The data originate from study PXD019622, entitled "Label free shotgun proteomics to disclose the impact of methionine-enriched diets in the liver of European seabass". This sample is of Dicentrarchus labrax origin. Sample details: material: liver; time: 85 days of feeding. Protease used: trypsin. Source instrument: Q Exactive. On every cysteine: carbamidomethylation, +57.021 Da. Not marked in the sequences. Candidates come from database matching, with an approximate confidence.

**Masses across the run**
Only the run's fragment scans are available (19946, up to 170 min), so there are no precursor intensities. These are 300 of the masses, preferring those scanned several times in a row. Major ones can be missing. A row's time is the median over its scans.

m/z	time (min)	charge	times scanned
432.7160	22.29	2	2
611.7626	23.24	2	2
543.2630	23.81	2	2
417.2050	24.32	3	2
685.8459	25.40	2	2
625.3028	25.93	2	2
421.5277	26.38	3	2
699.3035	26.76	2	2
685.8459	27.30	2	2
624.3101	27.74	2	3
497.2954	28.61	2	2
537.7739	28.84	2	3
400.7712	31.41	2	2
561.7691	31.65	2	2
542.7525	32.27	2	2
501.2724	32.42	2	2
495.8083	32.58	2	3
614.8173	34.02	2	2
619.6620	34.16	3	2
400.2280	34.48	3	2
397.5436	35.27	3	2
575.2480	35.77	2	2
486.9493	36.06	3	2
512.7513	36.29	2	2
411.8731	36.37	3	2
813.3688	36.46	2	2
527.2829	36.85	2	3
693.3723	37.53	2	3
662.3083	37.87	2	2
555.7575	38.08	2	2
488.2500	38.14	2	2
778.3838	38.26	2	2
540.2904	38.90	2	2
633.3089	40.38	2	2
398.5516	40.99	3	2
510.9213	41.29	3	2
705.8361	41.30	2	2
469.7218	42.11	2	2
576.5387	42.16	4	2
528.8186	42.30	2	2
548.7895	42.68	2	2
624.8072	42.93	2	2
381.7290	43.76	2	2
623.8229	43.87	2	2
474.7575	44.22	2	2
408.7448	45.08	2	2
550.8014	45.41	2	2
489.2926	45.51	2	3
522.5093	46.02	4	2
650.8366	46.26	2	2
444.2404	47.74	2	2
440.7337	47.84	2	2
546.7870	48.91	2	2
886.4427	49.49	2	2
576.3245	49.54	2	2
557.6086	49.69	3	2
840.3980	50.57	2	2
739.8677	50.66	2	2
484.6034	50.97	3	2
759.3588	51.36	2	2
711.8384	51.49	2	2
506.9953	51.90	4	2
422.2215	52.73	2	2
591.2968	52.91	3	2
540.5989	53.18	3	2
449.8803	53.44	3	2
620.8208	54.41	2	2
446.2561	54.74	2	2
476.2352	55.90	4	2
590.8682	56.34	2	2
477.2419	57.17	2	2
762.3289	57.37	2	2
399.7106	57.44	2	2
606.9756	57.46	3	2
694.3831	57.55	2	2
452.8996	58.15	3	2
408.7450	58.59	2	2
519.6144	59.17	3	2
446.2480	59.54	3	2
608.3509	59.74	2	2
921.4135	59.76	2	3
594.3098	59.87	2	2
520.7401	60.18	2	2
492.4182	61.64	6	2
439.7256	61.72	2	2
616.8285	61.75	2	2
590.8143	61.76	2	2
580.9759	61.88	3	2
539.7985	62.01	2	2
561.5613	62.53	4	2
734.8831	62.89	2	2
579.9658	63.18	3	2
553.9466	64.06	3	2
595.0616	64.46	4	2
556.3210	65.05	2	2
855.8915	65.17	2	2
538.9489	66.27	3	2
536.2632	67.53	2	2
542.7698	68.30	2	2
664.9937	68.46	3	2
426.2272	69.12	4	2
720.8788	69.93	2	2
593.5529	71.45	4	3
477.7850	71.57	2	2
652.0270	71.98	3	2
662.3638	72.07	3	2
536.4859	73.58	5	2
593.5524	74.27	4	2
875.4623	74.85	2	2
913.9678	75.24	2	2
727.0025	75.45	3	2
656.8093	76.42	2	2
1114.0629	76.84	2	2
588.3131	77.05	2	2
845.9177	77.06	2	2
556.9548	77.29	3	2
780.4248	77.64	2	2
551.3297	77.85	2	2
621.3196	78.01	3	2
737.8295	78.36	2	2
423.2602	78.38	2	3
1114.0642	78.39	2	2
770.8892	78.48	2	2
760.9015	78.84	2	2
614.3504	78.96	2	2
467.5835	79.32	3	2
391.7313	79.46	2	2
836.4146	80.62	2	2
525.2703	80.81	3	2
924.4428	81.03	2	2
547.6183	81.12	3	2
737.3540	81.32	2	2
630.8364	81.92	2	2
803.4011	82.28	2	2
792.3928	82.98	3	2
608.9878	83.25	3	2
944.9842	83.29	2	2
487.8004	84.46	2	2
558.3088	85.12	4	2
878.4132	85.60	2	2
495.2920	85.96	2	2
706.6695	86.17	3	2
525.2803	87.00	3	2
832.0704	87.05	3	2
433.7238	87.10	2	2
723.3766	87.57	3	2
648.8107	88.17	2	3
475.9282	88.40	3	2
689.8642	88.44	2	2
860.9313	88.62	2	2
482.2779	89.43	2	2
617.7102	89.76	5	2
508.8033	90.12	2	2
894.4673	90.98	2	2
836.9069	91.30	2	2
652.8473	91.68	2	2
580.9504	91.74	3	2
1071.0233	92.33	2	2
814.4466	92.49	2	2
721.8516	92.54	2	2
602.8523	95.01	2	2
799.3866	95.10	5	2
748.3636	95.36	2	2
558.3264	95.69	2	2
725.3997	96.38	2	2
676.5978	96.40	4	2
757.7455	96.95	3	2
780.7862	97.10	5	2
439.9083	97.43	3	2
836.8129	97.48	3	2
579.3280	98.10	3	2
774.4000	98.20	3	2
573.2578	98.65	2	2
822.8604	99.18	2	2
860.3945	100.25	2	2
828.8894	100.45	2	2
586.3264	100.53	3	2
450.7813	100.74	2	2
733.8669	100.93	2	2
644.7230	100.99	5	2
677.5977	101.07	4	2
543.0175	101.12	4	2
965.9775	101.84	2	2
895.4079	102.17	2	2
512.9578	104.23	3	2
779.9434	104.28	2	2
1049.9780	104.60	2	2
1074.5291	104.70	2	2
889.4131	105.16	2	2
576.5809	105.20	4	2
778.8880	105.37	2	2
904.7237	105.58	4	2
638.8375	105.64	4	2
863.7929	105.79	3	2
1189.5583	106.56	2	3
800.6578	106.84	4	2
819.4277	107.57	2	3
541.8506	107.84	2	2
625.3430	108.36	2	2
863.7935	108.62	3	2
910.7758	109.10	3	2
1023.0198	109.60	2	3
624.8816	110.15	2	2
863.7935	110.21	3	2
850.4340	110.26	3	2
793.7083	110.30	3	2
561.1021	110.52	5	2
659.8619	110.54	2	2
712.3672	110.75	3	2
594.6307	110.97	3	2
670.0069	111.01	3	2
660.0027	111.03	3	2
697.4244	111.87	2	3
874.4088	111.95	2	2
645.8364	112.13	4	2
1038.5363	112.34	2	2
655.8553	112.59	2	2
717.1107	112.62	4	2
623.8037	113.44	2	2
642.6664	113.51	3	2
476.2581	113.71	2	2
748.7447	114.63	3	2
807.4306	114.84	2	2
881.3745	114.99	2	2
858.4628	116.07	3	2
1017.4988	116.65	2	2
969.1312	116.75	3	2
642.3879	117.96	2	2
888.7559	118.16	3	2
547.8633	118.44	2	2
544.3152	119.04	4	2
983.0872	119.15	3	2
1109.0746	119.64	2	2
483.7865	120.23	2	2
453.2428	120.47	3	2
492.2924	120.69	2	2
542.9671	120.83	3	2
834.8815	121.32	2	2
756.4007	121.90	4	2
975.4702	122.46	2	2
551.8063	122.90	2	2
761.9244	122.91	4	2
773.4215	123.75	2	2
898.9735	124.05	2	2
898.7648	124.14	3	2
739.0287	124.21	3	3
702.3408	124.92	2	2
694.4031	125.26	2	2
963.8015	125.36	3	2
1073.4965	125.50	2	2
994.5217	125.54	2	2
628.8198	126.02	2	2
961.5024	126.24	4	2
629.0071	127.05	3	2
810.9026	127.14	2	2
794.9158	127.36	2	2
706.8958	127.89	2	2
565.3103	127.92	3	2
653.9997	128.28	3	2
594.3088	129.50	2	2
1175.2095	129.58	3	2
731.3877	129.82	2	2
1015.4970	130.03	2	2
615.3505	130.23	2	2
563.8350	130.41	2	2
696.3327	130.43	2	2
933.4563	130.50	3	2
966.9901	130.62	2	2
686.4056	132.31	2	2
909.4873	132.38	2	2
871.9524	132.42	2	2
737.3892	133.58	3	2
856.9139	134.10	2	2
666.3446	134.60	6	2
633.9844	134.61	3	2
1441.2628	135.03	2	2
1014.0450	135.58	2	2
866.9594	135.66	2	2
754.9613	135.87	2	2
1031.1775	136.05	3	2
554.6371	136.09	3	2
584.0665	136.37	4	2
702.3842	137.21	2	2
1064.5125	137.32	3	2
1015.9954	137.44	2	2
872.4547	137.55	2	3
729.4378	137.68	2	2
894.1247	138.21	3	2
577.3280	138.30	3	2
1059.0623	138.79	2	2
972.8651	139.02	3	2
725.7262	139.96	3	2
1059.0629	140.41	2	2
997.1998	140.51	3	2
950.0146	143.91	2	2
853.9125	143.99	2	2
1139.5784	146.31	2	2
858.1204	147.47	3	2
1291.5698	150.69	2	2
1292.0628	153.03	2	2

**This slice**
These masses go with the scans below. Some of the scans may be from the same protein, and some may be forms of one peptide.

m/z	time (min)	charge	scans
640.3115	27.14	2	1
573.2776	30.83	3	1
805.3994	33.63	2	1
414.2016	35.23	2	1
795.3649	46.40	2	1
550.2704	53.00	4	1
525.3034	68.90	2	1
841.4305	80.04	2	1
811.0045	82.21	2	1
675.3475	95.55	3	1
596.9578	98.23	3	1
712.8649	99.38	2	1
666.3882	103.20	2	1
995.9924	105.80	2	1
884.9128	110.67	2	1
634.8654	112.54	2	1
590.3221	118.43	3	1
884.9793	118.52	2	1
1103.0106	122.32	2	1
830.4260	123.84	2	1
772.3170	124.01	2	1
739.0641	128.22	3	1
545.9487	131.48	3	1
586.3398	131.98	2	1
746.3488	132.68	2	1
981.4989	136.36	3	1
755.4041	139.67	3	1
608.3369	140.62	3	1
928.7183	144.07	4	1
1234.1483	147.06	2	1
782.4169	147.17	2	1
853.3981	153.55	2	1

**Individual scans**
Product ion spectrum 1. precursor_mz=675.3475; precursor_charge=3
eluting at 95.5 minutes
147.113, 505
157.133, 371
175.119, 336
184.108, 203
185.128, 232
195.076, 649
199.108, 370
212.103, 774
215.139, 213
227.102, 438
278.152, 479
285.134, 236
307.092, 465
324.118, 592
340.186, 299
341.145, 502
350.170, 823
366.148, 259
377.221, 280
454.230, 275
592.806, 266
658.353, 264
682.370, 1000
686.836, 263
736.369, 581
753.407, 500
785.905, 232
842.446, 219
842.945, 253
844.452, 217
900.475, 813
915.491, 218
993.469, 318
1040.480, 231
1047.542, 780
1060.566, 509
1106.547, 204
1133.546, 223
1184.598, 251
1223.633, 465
Peak annotations:
147.113,y1
278.152,y2
377.221,y3
682.370,y6
753.407,y7
900.475,y8
1047.542,y9
1184.598,y10
592.806,y10 2+
686.836,y12 2+
736.369,y13 2+
785.905,y14 2+
842.446,y15 2+
212.103,b2
341.145,b3
454.230,b4
195.076,b2-NH3
324.118,b3-NH3
1106.547,b10-H2O
184.108,a2
199.108,internal-PE-CO
227.102,internal-PE
285.134,internal-HF
340.186,internal-PEL
842.945,y15 2+ iso1
Potential peptides:
1) NPELVVGMHFFAPAHVMK (prob. 99%)

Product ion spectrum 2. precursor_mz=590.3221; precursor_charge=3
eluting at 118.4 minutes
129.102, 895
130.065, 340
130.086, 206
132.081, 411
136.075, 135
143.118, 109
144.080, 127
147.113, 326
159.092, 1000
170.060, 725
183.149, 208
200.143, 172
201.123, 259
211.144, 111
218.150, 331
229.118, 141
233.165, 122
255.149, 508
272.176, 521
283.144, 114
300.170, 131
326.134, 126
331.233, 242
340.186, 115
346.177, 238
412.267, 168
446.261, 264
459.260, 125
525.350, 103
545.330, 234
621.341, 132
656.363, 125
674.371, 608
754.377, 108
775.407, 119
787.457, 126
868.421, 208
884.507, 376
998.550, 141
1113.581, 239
Peak annotations:
147.113,y1
218.150,y2
331.233,y3
446.261,y4
545.330,y5
674.371,y6
787.457,y7
884.507,y8
998.550,y9
1113.581,y10
621.341,y11 2+
300.170,b2
129.102,y1-H2O
130.086,y1-NH3
201.123,y2-NH3
656.363,y6-H2O
754.377,b6-NH3
868.421,b7-NH3
272.176,a2
183.149,internal-PL-CO
211.144,internal-PL
229.118,internal-LD
340.186,internal-PLE
159.092,imm. W
Potential peptides:
1) WLDLKDNPLEVDLAK (prob. 99%)

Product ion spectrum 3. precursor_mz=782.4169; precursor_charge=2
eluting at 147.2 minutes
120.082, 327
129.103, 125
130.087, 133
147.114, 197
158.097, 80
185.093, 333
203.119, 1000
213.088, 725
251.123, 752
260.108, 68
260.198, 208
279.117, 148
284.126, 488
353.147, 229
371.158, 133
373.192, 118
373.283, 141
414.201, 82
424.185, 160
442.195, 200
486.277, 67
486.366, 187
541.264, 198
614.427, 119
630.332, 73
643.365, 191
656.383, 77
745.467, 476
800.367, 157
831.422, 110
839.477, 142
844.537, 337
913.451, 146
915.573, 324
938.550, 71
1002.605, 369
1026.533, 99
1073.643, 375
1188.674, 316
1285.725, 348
Peak annotations:
147.114,y1
260.198,y2
373.283,y3
486.366,y4
614.427,y5
745.467,y6
844.537,y7
915.573,y8
1002.605,y9
1073.643,y10
1188.674,y11
1285.725,y12
643.365,y12 2+
279.117,b2
129.103,y1-H2O
130.087,y1-NH3
251.123,a2
185.093,internal-PD-CO
213.088,internal-PD
260.108,internal-MQ
284.126,internal-PDA
371.158,internal-PDAS
373.192,internal-MQL
442.195,internal-PDASA
486.277,internal-MQLL
541.264,internal-PDASAV
120.082,imm. F
Potential peptides:
1) FMPDASAVMQLLLK (prob. 99%)

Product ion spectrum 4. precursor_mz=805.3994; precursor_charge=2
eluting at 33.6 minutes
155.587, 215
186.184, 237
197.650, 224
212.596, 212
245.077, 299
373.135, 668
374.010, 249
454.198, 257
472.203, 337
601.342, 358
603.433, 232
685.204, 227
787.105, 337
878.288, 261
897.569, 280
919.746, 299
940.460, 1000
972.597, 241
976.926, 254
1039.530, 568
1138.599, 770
Peak annotations:
601.342,y5
940.460,y8
1039.530,y9
1138.599,y10
245.077,b2
373.135,b3
472.203,b4
454.198,b4-H2O
Potential peptides:
1) DEQVVVSHDANLQR (prob. 90%)

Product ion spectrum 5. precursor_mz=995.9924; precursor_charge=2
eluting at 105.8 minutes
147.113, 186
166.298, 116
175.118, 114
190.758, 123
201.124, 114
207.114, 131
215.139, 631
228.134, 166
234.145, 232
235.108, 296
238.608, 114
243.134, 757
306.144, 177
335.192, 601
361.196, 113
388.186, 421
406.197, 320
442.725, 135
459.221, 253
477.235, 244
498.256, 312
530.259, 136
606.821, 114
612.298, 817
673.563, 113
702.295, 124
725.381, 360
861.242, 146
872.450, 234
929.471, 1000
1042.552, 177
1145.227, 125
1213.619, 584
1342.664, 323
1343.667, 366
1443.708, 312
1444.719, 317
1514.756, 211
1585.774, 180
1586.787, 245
Peak annotations:
147.113,y1
234.145,y2
335.192,y3
498.256,y4
612.298,y5
725.381,y6
872.450,y7
929.471,y8
1042.552,y9
1213.619,y11
1342.664,y12
1443.708,y13
1514.756,y14
1585.774,y15
243.134,b2
406.197,b3
477.235,b4
388.186,b3-H2O
459.221,b4-H2O
530.259,b5-H2O
215.139,a2
207.114,internal-YA-CO
228.134,internal-NI
235.108,internal-YA
306.144,internal-YAA
1343.667,y12 iso1
1444.719,y13 iso1
1586.787,y15 iso1
Potential peptides:
1) ELYAATEGNIGFINYTSK (prob. 99%)

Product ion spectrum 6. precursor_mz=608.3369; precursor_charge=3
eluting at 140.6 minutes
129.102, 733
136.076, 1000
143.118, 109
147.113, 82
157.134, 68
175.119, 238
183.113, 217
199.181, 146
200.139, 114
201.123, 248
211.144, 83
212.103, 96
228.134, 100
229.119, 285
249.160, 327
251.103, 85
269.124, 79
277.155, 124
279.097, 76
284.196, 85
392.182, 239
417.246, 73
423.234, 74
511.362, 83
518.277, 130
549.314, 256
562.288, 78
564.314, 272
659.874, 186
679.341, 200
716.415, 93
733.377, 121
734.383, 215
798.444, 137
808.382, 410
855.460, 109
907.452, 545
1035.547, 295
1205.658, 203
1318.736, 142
Peak annotations: no assignments
Potential peptides: unassigned

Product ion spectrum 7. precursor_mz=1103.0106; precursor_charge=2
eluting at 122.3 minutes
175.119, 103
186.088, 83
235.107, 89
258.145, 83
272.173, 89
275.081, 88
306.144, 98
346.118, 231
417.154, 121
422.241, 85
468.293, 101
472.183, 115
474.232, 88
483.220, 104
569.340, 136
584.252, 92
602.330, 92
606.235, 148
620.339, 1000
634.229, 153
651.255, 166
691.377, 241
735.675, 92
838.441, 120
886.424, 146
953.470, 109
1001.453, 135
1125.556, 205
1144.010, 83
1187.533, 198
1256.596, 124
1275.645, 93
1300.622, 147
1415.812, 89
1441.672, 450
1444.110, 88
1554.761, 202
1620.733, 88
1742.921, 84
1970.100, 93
Peak annotations:
422.241,y3
620.339,y5
691.377,y6
838.441,y7
953.470,y8
1125.556,y10
1256.596,y11
1441.672,y13
1554.761,y14
235.107,b2
306.144,b3
651.255,b6
258.145,y2-NH3
602.330,y5-H2O
634.229,b6-NH3
186.088,internal-NA
275.081,internal-CN
346.118,internal-ACN
417.154,internal-AACN
474.232,internal-PTFQ
Potential peptides:
1) YAACNAIGQMATDFAPTFQK (prob. 99%)

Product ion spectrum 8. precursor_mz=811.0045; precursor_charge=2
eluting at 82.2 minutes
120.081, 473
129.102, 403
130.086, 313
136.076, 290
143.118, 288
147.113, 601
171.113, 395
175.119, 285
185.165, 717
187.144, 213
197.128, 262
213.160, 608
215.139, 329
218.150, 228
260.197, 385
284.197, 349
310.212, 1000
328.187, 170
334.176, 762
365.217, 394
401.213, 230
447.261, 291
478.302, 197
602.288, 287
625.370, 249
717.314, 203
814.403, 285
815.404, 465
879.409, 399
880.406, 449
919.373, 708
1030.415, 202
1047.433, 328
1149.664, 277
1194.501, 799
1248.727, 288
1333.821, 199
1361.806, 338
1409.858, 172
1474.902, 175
Peak annotations:
147.113,y1
260.197,y2
213.160,b2
1149.664,b11
1248.727,b12
1361.806,b13
1474.902,b14
129.102,y1-H2O
130.086,y1-NH3
185.165,a2
1333.821,a13
Potential peptides:
1) VLVGEEVRPAVVLIK (prob. 90%)

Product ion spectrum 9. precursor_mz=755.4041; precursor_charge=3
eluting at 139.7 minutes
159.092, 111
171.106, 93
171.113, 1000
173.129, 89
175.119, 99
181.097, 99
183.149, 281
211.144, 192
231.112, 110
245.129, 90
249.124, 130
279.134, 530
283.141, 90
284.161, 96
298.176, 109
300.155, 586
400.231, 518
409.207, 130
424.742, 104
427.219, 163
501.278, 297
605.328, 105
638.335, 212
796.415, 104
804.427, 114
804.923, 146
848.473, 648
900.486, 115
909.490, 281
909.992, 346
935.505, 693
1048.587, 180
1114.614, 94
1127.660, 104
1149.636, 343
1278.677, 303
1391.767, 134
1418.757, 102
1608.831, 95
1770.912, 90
Peak annotations:
175.119,y1
400.231,y3
501.278,y4
638.335,y5
848.473,y7
424.742,y7 2+
935.505,y8
1048.587,y9
1149.636,y10
1278.677,y11
1391.767,y12
804.427,y14 2+
909.490,y16 2+
171.113,b2
300.155,b3
900.486,y16-H2O 2+
183.149,internal-PL-CO
211.144,internal-PL
245.129,internal-FP
298.176,internal-PLS
427.219,internal-PLSE
804.923,y14 2+ iso1
909.992,y16 2+ iso1
Potential peptides:
1) GIEFPLSELETLSPIHTPQR (prob. 99%)

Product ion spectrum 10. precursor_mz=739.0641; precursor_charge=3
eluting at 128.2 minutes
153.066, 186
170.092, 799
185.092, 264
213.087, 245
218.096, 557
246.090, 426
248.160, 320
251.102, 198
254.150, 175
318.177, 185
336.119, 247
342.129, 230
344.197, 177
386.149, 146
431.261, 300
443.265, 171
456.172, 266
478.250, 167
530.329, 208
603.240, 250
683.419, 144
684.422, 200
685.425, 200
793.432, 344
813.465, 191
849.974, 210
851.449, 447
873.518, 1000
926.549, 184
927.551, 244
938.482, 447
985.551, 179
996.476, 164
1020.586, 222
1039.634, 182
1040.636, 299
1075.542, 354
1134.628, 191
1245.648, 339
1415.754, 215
Peak annotations:
248.160,y2
478.250,y4
851.449,y7
938.482,y8
1075.542,y9
1245.648,y11
1415.754,y13
793.432,y15 2+
849.974,y16 2+
985.551,y19 2+
246.090,b2
386.149,b4-H2O
218.096,a2
Potential peptides:
1) NMGTLLGLGLGLHSPLYTETK (prob. 99%)
Another precursor seems to contribute: DPENFPFVVLGNK, 2+, precursor 738.38. Ions: b2 213.087, y3 318.177, b3 342.129, y4 431.261, b4 456.172, y5 530.329, b5 603.240, y8 873.518, y9 1020.586, y10 1134.628

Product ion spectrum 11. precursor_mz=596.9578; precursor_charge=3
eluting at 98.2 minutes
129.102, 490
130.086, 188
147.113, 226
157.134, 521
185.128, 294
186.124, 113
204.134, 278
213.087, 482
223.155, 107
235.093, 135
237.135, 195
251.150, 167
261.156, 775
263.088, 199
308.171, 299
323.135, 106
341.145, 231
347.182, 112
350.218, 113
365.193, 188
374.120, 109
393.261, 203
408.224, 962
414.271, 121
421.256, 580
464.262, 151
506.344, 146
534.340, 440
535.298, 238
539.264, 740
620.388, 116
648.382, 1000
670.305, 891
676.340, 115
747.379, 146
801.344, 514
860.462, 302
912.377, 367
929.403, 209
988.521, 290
Peak annotations: no assignments
Potential peptides: unassigned

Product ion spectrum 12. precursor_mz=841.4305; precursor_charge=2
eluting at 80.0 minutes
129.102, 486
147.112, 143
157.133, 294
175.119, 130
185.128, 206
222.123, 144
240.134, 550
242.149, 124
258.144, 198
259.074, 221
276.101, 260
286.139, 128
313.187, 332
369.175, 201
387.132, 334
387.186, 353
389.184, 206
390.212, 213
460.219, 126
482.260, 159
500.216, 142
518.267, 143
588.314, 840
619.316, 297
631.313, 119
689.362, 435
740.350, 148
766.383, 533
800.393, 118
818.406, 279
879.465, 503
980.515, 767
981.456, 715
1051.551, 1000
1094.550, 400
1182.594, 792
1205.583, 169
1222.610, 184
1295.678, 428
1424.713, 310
Peak annotations:
175.119,y1
518.267,y5
619.316,y6
766.383,y7
879.465,y8
980.515,y9
1051.551,y10
1182.594,y11
1295.678,y12
1424.713,y13
258.144,b2
387.186,b3
631.313,b5
240.134,b2-H2O
369.175,b3-H2O
482.260,b4-H2O
Potential peptides:
1) EKELMATLFTSGQAR (prob. 99%)

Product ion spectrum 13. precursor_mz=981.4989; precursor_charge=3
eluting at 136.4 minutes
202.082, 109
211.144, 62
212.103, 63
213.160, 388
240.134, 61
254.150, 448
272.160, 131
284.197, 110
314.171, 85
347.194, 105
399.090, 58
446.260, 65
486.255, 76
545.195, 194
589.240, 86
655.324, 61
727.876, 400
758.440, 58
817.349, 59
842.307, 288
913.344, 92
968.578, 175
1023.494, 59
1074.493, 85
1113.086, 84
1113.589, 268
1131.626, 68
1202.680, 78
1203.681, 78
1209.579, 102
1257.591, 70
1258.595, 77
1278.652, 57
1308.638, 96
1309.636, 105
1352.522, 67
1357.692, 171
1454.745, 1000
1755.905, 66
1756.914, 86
Peak annotations:
1357.692,y11
1454.745,y12
727.876,y12 2+
1755.905,y15
272.160,b3
486.255,b5
1074.493,b10
1113.589,y9-H2O
254.150,b3-H2O
211.144,internal-LP
213.160,internal-LV
314.171,internal-VVD
1756.914,y15 iso1
Potential peptides:
1) ATVVDLSCNNITSLPPEFCNLTHLVK (prob. 60%)

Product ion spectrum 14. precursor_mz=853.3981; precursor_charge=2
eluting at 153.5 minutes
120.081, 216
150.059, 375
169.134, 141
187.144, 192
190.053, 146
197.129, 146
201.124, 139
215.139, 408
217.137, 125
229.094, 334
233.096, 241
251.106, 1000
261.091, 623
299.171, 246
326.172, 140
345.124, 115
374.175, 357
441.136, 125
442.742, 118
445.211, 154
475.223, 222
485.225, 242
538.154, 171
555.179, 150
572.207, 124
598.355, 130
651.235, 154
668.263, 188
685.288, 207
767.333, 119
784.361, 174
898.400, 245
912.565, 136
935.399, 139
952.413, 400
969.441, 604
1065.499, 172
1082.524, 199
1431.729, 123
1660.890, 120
Peak annotations:
150.059,y1
251.106,y2
229.094,b2
572.207,b5
685.288,b6
784.361,b7
898.400,b8
969.441,b9
1082.524,b10
233.096,y2-H2O
475.223,y4-H2O
555.179,b5-NH3
668.263,b6-NH3
767.333,b7-NH3
952.413,b9-NH3
1065.499,b10-NH3
187.144,internal-LT-CO
197.129,internal-LT-H2O
215.139,internal-LT
261.091,internal-ME
299.171,internal-NAI
374.175,internal-IME
445.211,internal-AIME
Potential peptides:
1) NNNNDIVNAIMELTM (prob. 99%)

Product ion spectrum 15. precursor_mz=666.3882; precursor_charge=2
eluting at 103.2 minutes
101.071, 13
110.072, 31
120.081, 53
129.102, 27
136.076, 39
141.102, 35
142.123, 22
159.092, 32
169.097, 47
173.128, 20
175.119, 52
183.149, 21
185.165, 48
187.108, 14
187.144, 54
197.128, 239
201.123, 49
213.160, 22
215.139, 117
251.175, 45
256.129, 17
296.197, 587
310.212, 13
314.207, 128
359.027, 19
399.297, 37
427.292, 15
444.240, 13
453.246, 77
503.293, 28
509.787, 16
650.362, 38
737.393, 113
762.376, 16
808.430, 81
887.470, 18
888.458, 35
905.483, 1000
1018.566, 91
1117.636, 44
Peak annotations:
175.119,y1
503.293,y4
650.362,y5
737.393,y6
808.430,y7
905.483,y8
453.246,y8 2+
1018.566,y9
509.787,y9 2+
1117.636,y10
215.139,b2
314.207,b3
427.292,b4
887.470,y8-H2O
888.458,y8-NH3
444.240,y8-H2O 2+
197.128,b2-H2O
296.197,b3-H2O
187.144,a2
399.297,a4
141.102,internal-PA-CO
169.097,internal-PA
173.128,internal-TV-CO
185.165,internal-VL-CO
201.123,internal-TV
213.160,internal-VL
256.129,internal-PAS
310.212,internal-VLP
101.071,imm. Q
120.081,imm. F
Potential peptides:
1) LTVLPASFSQLR (prob. 99%)

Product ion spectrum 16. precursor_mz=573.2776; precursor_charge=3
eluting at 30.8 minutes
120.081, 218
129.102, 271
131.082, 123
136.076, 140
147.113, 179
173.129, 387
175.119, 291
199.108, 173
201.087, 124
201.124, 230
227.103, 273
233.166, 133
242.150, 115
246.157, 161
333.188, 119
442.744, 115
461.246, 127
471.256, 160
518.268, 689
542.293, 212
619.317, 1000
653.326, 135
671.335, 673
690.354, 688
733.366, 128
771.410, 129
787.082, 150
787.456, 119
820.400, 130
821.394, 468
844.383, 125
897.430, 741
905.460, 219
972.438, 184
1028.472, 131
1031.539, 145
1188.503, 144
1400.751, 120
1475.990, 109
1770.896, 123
Peak annotations:
175.119,y1
246.157,y2
333.188,y3
461.246,y4
518.268,y5
619.317,y6
690.354,y7
821.394,y8
471.256,b5
542.293,b6
671.335,b7
897.430,b9
1028.472,b10
653.326,b7-H2O
199.108,internal-EP-CO
201.087,internal-AE
227.103,internal-EP
242.150,internal-GLA
Potential peptides:
1) KGDGLAEPEMATGQSAR (prob. 99%)

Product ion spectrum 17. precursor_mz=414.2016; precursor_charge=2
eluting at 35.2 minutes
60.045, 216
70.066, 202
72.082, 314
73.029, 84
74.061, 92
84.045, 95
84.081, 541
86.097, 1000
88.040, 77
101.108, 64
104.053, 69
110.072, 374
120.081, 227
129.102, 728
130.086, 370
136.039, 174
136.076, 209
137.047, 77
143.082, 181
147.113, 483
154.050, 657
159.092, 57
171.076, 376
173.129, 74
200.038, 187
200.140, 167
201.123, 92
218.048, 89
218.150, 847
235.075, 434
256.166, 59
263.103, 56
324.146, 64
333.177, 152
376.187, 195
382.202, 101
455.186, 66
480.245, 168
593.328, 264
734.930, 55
Peak annotations:
147.113,y1
218.150,y2
333.177,y3
480.245,y4
593.328,y5
235.075,b2
129.102,y1-H2O
130.086,y1-NH3
200.140,y2-H2O
201.123,y2-NH3
171.076,b2-CH4SO
60.045,a1
382.202,parent-CH4SO 2+
263.103,internal-FD
376.187,internal-LFD
84.081,imm. K-NH3
86.097,imm. L/I
88.040,imm. D
101.108,imm. K
104.053,imm. M
120.081,imm. F
Potential peptides:
1) SM[Oxidation]LFDAK (prob. 99%)

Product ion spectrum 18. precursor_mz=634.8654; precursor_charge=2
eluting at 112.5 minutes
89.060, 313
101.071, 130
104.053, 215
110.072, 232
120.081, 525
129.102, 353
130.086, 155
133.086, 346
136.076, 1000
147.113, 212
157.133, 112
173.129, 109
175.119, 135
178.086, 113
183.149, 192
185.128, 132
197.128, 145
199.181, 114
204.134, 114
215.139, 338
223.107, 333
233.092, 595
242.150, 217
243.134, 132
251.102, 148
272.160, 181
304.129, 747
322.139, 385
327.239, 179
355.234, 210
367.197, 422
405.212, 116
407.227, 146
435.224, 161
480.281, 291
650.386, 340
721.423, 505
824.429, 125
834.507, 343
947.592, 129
Peak annotations:
147.113,y1
204.134,y2
367.197,y3
480.281,y4
650.386,y6
721.423,y7
834.507,y8
947.592,y9
251.102,b2
322.139,b3
435.224,b4
129.102,y1-H2O
130.086,y1-NH3
233.092,b2-H2O
304.129,b3-H2O
223.107,a2
407.227,a4
157.133,internal-AL-CO
185.128,internal-AL
242.150,internal-IAG
272.160,internal-SAL
355.234,internal-LIAG
136.076,imm. Y
Potential peptides:
1) YSALIAGIIYGK (prob. 99%)

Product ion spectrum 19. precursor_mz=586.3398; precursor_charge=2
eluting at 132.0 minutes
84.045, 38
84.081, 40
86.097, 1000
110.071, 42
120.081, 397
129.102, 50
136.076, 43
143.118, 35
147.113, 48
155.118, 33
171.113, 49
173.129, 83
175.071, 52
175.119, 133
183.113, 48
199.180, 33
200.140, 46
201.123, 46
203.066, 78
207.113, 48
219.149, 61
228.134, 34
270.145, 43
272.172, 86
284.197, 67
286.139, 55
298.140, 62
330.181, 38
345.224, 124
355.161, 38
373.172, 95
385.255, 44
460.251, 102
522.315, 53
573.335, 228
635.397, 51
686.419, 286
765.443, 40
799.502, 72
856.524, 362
Peak annotations:
175.119,y1
345.224,y3
460.251,y4
573.335,y5
686.419,y6
799.502,y7
856.524,y8
203.066,b2
373.172,b4
298.140,b3-H2O
355.161,b4-H2O
175.071,a2
143.118,internal-IG-CO
171.113,internal-IG
173.129,internal-SI-CO
183.113,internal-SI-H2O
201.123,internal-SI
284.197,internal-IGL
286.139,internal-DAV
86.097,imm. L/I
Potential peptides:
1) DSIGLLLDAVR (prob. 99%)

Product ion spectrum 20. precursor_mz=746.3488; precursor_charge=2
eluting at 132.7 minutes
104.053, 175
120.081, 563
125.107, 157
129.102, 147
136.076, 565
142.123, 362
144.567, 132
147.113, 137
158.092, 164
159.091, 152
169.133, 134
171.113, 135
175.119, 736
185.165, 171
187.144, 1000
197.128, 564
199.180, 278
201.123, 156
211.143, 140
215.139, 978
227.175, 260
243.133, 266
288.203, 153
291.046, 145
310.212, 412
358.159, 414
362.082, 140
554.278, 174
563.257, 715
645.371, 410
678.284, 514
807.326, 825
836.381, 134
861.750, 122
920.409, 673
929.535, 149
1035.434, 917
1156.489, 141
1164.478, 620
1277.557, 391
Peak annotations:
175.119,y1
563.257,y4
678.284,y5
807.326,y6
920.409,y7
1035.434,y8
1164.478,y9
1277.557,y10
215.139,b2
158.092,y1-NH3
197.128,b2-H2O
310.212,b3-H2O
554.278,b5-H2O
187.144,a2
243.133,internal-LE
358.159,internal-LED
159.091,imm. W
Potential peptides:
1) LTLEDLEDSWDR (prob. 99%)

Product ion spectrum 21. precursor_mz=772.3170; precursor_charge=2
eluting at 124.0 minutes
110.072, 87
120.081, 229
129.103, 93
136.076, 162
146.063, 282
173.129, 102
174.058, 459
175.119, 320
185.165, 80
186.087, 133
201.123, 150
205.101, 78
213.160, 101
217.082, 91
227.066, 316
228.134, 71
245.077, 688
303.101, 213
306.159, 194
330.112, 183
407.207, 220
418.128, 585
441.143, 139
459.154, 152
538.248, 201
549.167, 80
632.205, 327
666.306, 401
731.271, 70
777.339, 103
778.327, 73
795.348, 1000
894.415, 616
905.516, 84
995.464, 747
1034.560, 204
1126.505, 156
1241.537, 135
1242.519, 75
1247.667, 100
Peak annotations:
175.119,y1
306.159,y2
407.207,y3
538.248,y4
666.306,y5
795.348,y6
894.415,y7
995.464,y8
1126.505,y9
1241.537,y10
174.058,b1
303.101,b2
418.128,b3
549.167,b4
777.339,y6-H2O
778.327,y6-NH3
632.205,b5-H2O
731.271,b6-H2O
146.063,a1
173.129,internal-TV-CO
201.123,internal-TV
217.082,internal-ED-CO
227.066,internal-ED-H2O
245.077,internal-ED
Potential peptides:
1) [Acetyl]-MEDMTVEQMTMR (prob. 99%)

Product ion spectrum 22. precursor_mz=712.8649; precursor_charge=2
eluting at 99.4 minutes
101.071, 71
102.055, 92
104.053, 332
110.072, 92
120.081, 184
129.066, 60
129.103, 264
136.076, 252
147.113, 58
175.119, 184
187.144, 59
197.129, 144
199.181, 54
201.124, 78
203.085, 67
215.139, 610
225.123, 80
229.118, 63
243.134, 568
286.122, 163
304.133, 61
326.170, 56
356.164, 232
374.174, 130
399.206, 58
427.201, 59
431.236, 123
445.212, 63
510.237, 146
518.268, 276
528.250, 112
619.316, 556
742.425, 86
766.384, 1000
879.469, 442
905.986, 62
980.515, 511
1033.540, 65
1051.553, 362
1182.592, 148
Against scan 12, the neutral mass is about 257.13 Da lighter. The peaks in common include scan 12's y1, y5, y6, y7, y8, y9, y10 and y11. Moved by the same mass: scan 12's b5 to 374.174 (b3 here).
Peak annotations:
175.119,y1
431.236,y4
518.268,y5
619.316,y6
766.384,y7
879.469,y8
980.515,y9
1051.553,y10
1182.592,y11
243.134,b2
374.174,b3
445.212,b4
1033.540,y10-H2O
225.123,b2-H2O
356.164,b3-H2O
427.201,b4-H2O
528.250,b5-H2O
102.055,a1
215.139,a2
203.085,internal-MA
286.122,internal-MAT-H2O
304.133,internal-MAT
101.071,imm. Q
104.053,imm. M
120.081,imm. F
Potential peptides:
1) ELMATLFTSGQAR (prob. 99%)

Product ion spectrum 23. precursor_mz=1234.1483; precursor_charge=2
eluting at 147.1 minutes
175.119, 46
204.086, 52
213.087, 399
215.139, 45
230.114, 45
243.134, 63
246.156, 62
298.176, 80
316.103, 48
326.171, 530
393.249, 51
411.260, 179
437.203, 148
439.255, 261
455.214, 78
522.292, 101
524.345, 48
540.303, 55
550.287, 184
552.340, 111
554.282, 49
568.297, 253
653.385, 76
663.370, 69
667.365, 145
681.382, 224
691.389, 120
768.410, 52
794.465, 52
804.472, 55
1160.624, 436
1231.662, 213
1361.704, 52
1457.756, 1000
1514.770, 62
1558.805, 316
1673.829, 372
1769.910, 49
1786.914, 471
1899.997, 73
Peak annotations:
175.119,y1
246.156,y2
691.389,y6
804.472,y7
1160.624,y10
1231.662,y11
1457.756,y13
1558.805,y14
1673.829,y15
1786.914,y16
1899.997,y17
243.134,b2
455.214,b4
568.297,b5
681.382,b6
794.465,b7
437.203,b4-H2O
550.287,b5-H2O
663.370,b6-H2O
1514.770,b14-H2O
215.139,a2
540.303,a5
653.385,a6
213.087,internal-PD
326.171,internal-LPD
439.255,internal-LPDL
552.340,internal-PDLIL
667.365,internal-PDLILD
Potential peptides:
1) ELPDLILDTPEAPQMLGQFIAR (prob. 99%)

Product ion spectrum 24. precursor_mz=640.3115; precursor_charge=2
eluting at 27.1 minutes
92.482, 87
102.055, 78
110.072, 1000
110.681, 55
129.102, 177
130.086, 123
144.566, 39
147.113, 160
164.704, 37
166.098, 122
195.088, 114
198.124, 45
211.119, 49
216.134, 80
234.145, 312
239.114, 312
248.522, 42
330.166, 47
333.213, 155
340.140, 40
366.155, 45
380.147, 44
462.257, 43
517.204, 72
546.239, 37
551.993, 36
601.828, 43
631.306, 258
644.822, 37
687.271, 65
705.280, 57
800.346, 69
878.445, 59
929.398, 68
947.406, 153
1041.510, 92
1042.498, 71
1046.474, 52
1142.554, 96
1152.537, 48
Peak annotations:
147.113,y1
234.145,y2
333.213,y3
800.346,b7
947.406,b8
1046.474,b9
129.102,y1-H2O
130.086,y1-NH3
216.134,y2-H2O
929.398,b8-H2O
631.306,parent-H2O 2+
102.055,imm. E
Potential peptides:
1) KPDSEENFVSK (prob. 90%)

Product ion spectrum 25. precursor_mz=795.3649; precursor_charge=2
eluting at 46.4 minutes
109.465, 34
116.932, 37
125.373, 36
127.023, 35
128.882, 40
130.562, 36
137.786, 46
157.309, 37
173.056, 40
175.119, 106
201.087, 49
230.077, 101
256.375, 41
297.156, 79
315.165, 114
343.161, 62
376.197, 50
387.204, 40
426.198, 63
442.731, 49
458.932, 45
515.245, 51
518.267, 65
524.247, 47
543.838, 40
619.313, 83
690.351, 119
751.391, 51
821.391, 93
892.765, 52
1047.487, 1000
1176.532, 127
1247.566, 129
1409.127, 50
Compared with scan 16, the neutral mass is about 128.10 Da lighter. Recurring here: that scan's y1, y5, y6, y7 and y8. Shifted by that mass: scan 16's b5 to 343.161 (b4 here).
Peak annotations:
175.119,y1
518.267,y5
619.313,y6
690.351,y7
821.391,y8
1047.487,y10
524.247,y10 2+
1176.532,y11
1247.566,y12
173.056,b2
230.077,b3
343.161,b4
515.245,y10-H2O 2+
315.165,a4
201.087,internal-AE
Potential peptides:
1) GDGLAEPEMATGQSAR (prob. 99%)

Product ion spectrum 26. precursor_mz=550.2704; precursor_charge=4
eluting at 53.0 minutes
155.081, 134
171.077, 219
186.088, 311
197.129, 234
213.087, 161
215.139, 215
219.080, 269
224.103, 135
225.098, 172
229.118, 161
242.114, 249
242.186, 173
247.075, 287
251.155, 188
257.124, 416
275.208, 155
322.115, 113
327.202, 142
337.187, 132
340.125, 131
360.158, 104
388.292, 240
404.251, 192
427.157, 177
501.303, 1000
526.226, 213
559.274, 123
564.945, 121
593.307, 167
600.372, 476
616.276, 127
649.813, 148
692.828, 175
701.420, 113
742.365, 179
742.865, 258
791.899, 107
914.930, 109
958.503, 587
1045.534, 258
Peak annotations:
275.208,y2
388.292,y3
600.372,y5
701.420,y6
958.503,y8
1045.534,y9
692.828,y12 2+
742.365,y13 2+
791.899,y14 2+
914.930,y16 2+
257.124,b3
616.276,b6
322.115,internal-SDH-H2O
340.125,internal-SDH
360.158,internal-IDM
427.157,internal-SDHS
742.865,y13 2+ iso1
Potential peptides:
1) AGQIDMVVSDHSPCTPDLKK (prob. 99%)

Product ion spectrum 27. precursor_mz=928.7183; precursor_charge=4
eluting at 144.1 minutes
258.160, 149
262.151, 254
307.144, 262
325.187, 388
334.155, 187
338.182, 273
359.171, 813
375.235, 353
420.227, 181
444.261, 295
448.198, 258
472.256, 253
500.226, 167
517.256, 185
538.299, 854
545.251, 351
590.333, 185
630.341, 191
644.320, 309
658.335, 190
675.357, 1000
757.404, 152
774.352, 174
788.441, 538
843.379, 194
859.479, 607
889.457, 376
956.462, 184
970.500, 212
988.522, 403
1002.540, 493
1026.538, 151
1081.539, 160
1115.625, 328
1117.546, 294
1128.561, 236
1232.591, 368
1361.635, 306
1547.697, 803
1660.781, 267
Peak annotations:
262.151,y2
375.235,y3
538.299,y4
675.357,y5
338.182,y5 2+
788.441,y6
859.479,y7
988.522,y8
1232.591,y10
1361.635,y11
1547.697,y13
774.352,y13 2+
1660.781,y14
1128.561,y20 2+
325.187,b3
472.256,b4
658.335,b5
757.404,b6
1026.538,b18 2+
444.261,a4
630.341,a5
334.155,internal-FW
359.171,internal-PNF
448.198,internal-NFW
545.251,internal-PNFW
644.320,internal-PNFWV
Potential peptides:
1) IPNFWVTTFVNHPQVSALLGEEDEEALHYLSR (prob. 99%)

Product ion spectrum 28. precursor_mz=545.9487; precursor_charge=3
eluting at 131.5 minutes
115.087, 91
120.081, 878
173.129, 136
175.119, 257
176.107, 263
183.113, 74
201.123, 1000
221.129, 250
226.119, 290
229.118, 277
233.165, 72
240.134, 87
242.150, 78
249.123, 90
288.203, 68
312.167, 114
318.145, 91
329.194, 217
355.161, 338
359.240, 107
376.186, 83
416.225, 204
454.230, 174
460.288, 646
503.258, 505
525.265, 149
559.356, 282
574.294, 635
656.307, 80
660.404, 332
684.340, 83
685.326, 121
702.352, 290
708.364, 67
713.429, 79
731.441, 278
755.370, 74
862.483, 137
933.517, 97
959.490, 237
Peak annotations:
175.119,y1
329.194,y3
416.225,y4
503.258,y5
574.294,y6
702.352,y7
959.490,y10
229.118,b2
376.186,b3
312.167,y3-NH3
684.340,y7-H2O
685.326,y7-NH3
201.123,a2
242.150,internal-LQ
120.081,imm. F
Potential peptides:
1) DLFSTLGSLQASSPGR (prob. 99%)

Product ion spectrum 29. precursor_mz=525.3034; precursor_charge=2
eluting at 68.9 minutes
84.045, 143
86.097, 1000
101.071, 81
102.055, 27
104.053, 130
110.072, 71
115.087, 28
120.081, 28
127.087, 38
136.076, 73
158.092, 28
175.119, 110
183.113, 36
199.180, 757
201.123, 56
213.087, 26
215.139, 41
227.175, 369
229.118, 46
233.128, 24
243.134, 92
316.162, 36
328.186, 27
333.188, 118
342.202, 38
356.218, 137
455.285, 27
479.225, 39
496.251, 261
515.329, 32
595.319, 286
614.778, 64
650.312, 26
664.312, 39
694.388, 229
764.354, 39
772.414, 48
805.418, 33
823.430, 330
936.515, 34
Peak annotations:
175.119,y1
333.188,y3
496.251,y4
595.319,y5
694.388,y6
823.430,y7
936.515,y8
227.175,b2
356.218,b3
455.285,b4
158.092,y1-NH3
316.162,y3-NH3
479.225,y4-NH3
805.418,y7-H2O
199.180,a2
201.123,internal-EV-CO
215.139,internal-LE-CO
229.118,internal-EV
243.134,internal-LE
328.186,internal-EVV
342.202,internal-LEV
84.045,imm. E-H2O
86.097,imm. L/I
102.055,imm. E
136.076,imm. Y
Potential peptides:
1) LLEVVYGTR (prob. 99%)

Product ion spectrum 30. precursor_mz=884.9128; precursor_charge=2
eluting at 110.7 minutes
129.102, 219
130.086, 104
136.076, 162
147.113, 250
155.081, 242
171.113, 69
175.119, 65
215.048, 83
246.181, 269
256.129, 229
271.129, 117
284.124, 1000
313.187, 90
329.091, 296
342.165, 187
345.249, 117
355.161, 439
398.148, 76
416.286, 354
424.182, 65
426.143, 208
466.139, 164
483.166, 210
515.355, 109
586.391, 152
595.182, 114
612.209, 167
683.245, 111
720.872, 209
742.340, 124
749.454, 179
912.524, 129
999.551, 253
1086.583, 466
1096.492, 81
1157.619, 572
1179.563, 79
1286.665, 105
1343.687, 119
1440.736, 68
Peak annotations: no assignments
Potential peptides: unassigned

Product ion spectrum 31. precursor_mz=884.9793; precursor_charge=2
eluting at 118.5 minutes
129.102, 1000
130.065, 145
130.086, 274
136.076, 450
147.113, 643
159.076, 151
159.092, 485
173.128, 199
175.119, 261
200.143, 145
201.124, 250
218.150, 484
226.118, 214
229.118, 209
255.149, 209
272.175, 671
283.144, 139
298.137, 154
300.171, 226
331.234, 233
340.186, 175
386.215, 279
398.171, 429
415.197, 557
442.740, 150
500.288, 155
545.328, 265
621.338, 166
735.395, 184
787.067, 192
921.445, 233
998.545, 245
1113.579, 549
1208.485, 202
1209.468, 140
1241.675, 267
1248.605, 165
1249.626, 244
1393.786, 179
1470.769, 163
The same neutral mass as scan 2, in a different charge state and at about the same time. Recurring here: scan 2's b2, y1, y2, y3, y5, y9, y10 and y11 2+.
Peak annotations:
147.113,y1
218.150,y2
331.234,y3
545.328,y5
998.545,y9
1113.579,y10
1241.675,y11
621.338,y11 2+
735.395,y13 2+
300.171,b2
415.197,b3
129.102,y1-H2O
130.086,y1-NH3
201.124,y2-NH3
272.175,a2
229.118,internal-LD
340.186,internal-PLE
159.092,imm. W
Potential peptides:
1) WLDLKDNPLEVDLAK (prob. 99%)

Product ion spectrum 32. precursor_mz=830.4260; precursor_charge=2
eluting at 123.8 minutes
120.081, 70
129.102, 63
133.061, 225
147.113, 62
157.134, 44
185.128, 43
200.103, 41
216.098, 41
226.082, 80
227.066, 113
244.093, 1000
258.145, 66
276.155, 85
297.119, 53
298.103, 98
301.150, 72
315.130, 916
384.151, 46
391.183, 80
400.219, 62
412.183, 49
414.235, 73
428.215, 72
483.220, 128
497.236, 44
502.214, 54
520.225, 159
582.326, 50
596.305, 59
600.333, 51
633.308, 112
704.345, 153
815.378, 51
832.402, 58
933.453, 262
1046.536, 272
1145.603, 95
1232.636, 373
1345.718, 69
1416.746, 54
Peak annotations:
147.113,y1
276.155,y2
391.183,y3
520.225,y4
633.308,y5
704.345,y6
832.402,y7
933.453,y8
1046.536,y9
1145.603,y10
1232.636,y11
1345.718,y12
1416.746,y13
244.093,b2
315.130,b3
428.215,b4
129.102,y1-H2O
258.145,y2-H2O
502.214,y4-H2O
815.378,y7-NH3
226.082,b2-H2O
227.066,b2-NH3
297.119,b3-H2O
298.103,b3-NH3
497.236,b5-H2O
596.305,b6-H2O
216.098,a2
400.219,a4
157.134,internal-AI-CO
185.128,internal-AI
200.103,internal-QA
301.150,internal-TQA
414.235,internal-LTQA
Potential peptides:
1) DQAISVLTQAIEDEK (prob. 99%)

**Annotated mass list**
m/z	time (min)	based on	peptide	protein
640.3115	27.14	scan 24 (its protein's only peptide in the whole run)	KPDSEENFVSK	PADI2 (rests on one peptide)
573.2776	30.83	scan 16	KGDGLAEPEMATGQSAR	ehhadh
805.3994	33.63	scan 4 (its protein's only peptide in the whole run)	DEQVVVSHDANLQR	gdpd1 (rests on one peptide)
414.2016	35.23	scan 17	SM[Oxidation]LFDAK	atp5pb
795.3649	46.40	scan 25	GDGLAEPEMATGQSAR	ehhadh
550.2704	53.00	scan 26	AGQIDMVVSDHSPCTPDLKK	allantoinase (A0A8P4GI96)
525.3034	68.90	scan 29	LLEVVYGTR	ehhadh
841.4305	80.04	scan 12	EKELMATLFTSGQAR	ehhadh
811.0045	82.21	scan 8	VLVGEEVRPAVVLIK	allantoinase (A0A8P4GI96)
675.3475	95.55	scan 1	NPELVVGMHFFAPAHVMK	ehhadh
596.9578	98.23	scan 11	not assigned	-
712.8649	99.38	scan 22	ELMATLFTSGQAR	ehhadh
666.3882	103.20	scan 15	LTVLPASFSQLR	lrrc59
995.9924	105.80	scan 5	ELYAATEGNIGFINYTSK	long-chain-fatty-acid--CoA ligase (A0A8C4EJM4)
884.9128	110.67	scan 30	not assigned	-
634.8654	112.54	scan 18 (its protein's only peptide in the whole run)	YSALIAGIIYGK	ATP synthase F(0) complex subunit e, mitochondrial (A0A8P4GH15) (rests on one peptide)
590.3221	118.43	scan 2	WLDLKDNPLEVDLAK	lrrc59
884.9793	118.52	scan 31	WLDLKDNPLEVDLAK	lrrc59
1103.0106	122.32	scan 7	YAACNAIGQMATDFAPTFQK	kpnb3
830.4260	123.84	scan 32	DQAISVLTQAIEDEK	atp5pb
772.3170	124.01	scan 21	[Acetyl]-MEDMTVEQMTMR	Synaptosomal-associated protein (A0A8C4D8T7)
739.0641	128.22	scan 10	NMGTLLGLGLGLHSPLYTETK	g6pc1a.1
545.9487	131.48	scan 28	DLFSTLGSLQASSPGR	rabgap1l
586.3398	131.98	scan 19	DSIGLLLDAVR	nploc4
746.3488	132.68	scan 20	LTLEDLEDSWDR	prpf8
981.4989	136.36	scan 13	ATVVDLSCNNITSLPPEFCNLTHLVK (uncertain)	lrrc59, if the peptide is right
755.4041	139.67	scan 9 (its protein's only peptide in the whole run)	GIEFPLSELETLSPIHTPQR	Target of myb1 like 2 membrane trafficking protein (A0A8P4GNE0) (rests on one peptide)
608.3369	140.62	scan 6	not assigned	-
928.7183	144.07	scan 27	IPNFWVTTFVNHPQVSALLGEEDEEALHYLSR	SET nuclear proto-oncogene b (A0A8C4EB91)
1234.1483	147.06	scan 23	ELPDLILDTPEAPQMLGQFIAR	pdcd4a
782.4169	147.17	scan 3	FMPDASAVMQLLLK	kpnb3
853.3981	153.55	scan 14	NNNNDIVNAIMELTM	naca

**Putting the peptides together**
- Scans 1, 12, 16, 22, 25 and 29: 6 peptides of Peroxisomal bifunctional enzyme (ehhadh, A0A8C4NT06). These scans cover residues 251-265, 420-446 and 531-547 of its 719 residues.
- Scans 2, 15 and 31: 2 peptides of Leucine-rich repeat-containing protein 59 (lrrc59, A0A8P4G9U0). These scans cover residues 96-107 and 111-125 of its 323 residues. Scan 13 may belong here too.
- Scans 3 and 7: 2 peptides of Importin-5 (kpnb3, A0A8C4IUE8). These scans cover residues 413-432 and 569-582 of its 1093 residues.
- Scans 8 and 26: 2 peptides of allantoinase (zgc:103559, A0A8P4GI96). These scans cover residues 15-29 and 305-324 of its 452 residues.
- Scans 17 and 32: 2 peptides of ATP synthase subunit b (atp5pb, A0A8C4I1W6). These scans cover residues 136-150 and 160-166 of its 252 residues.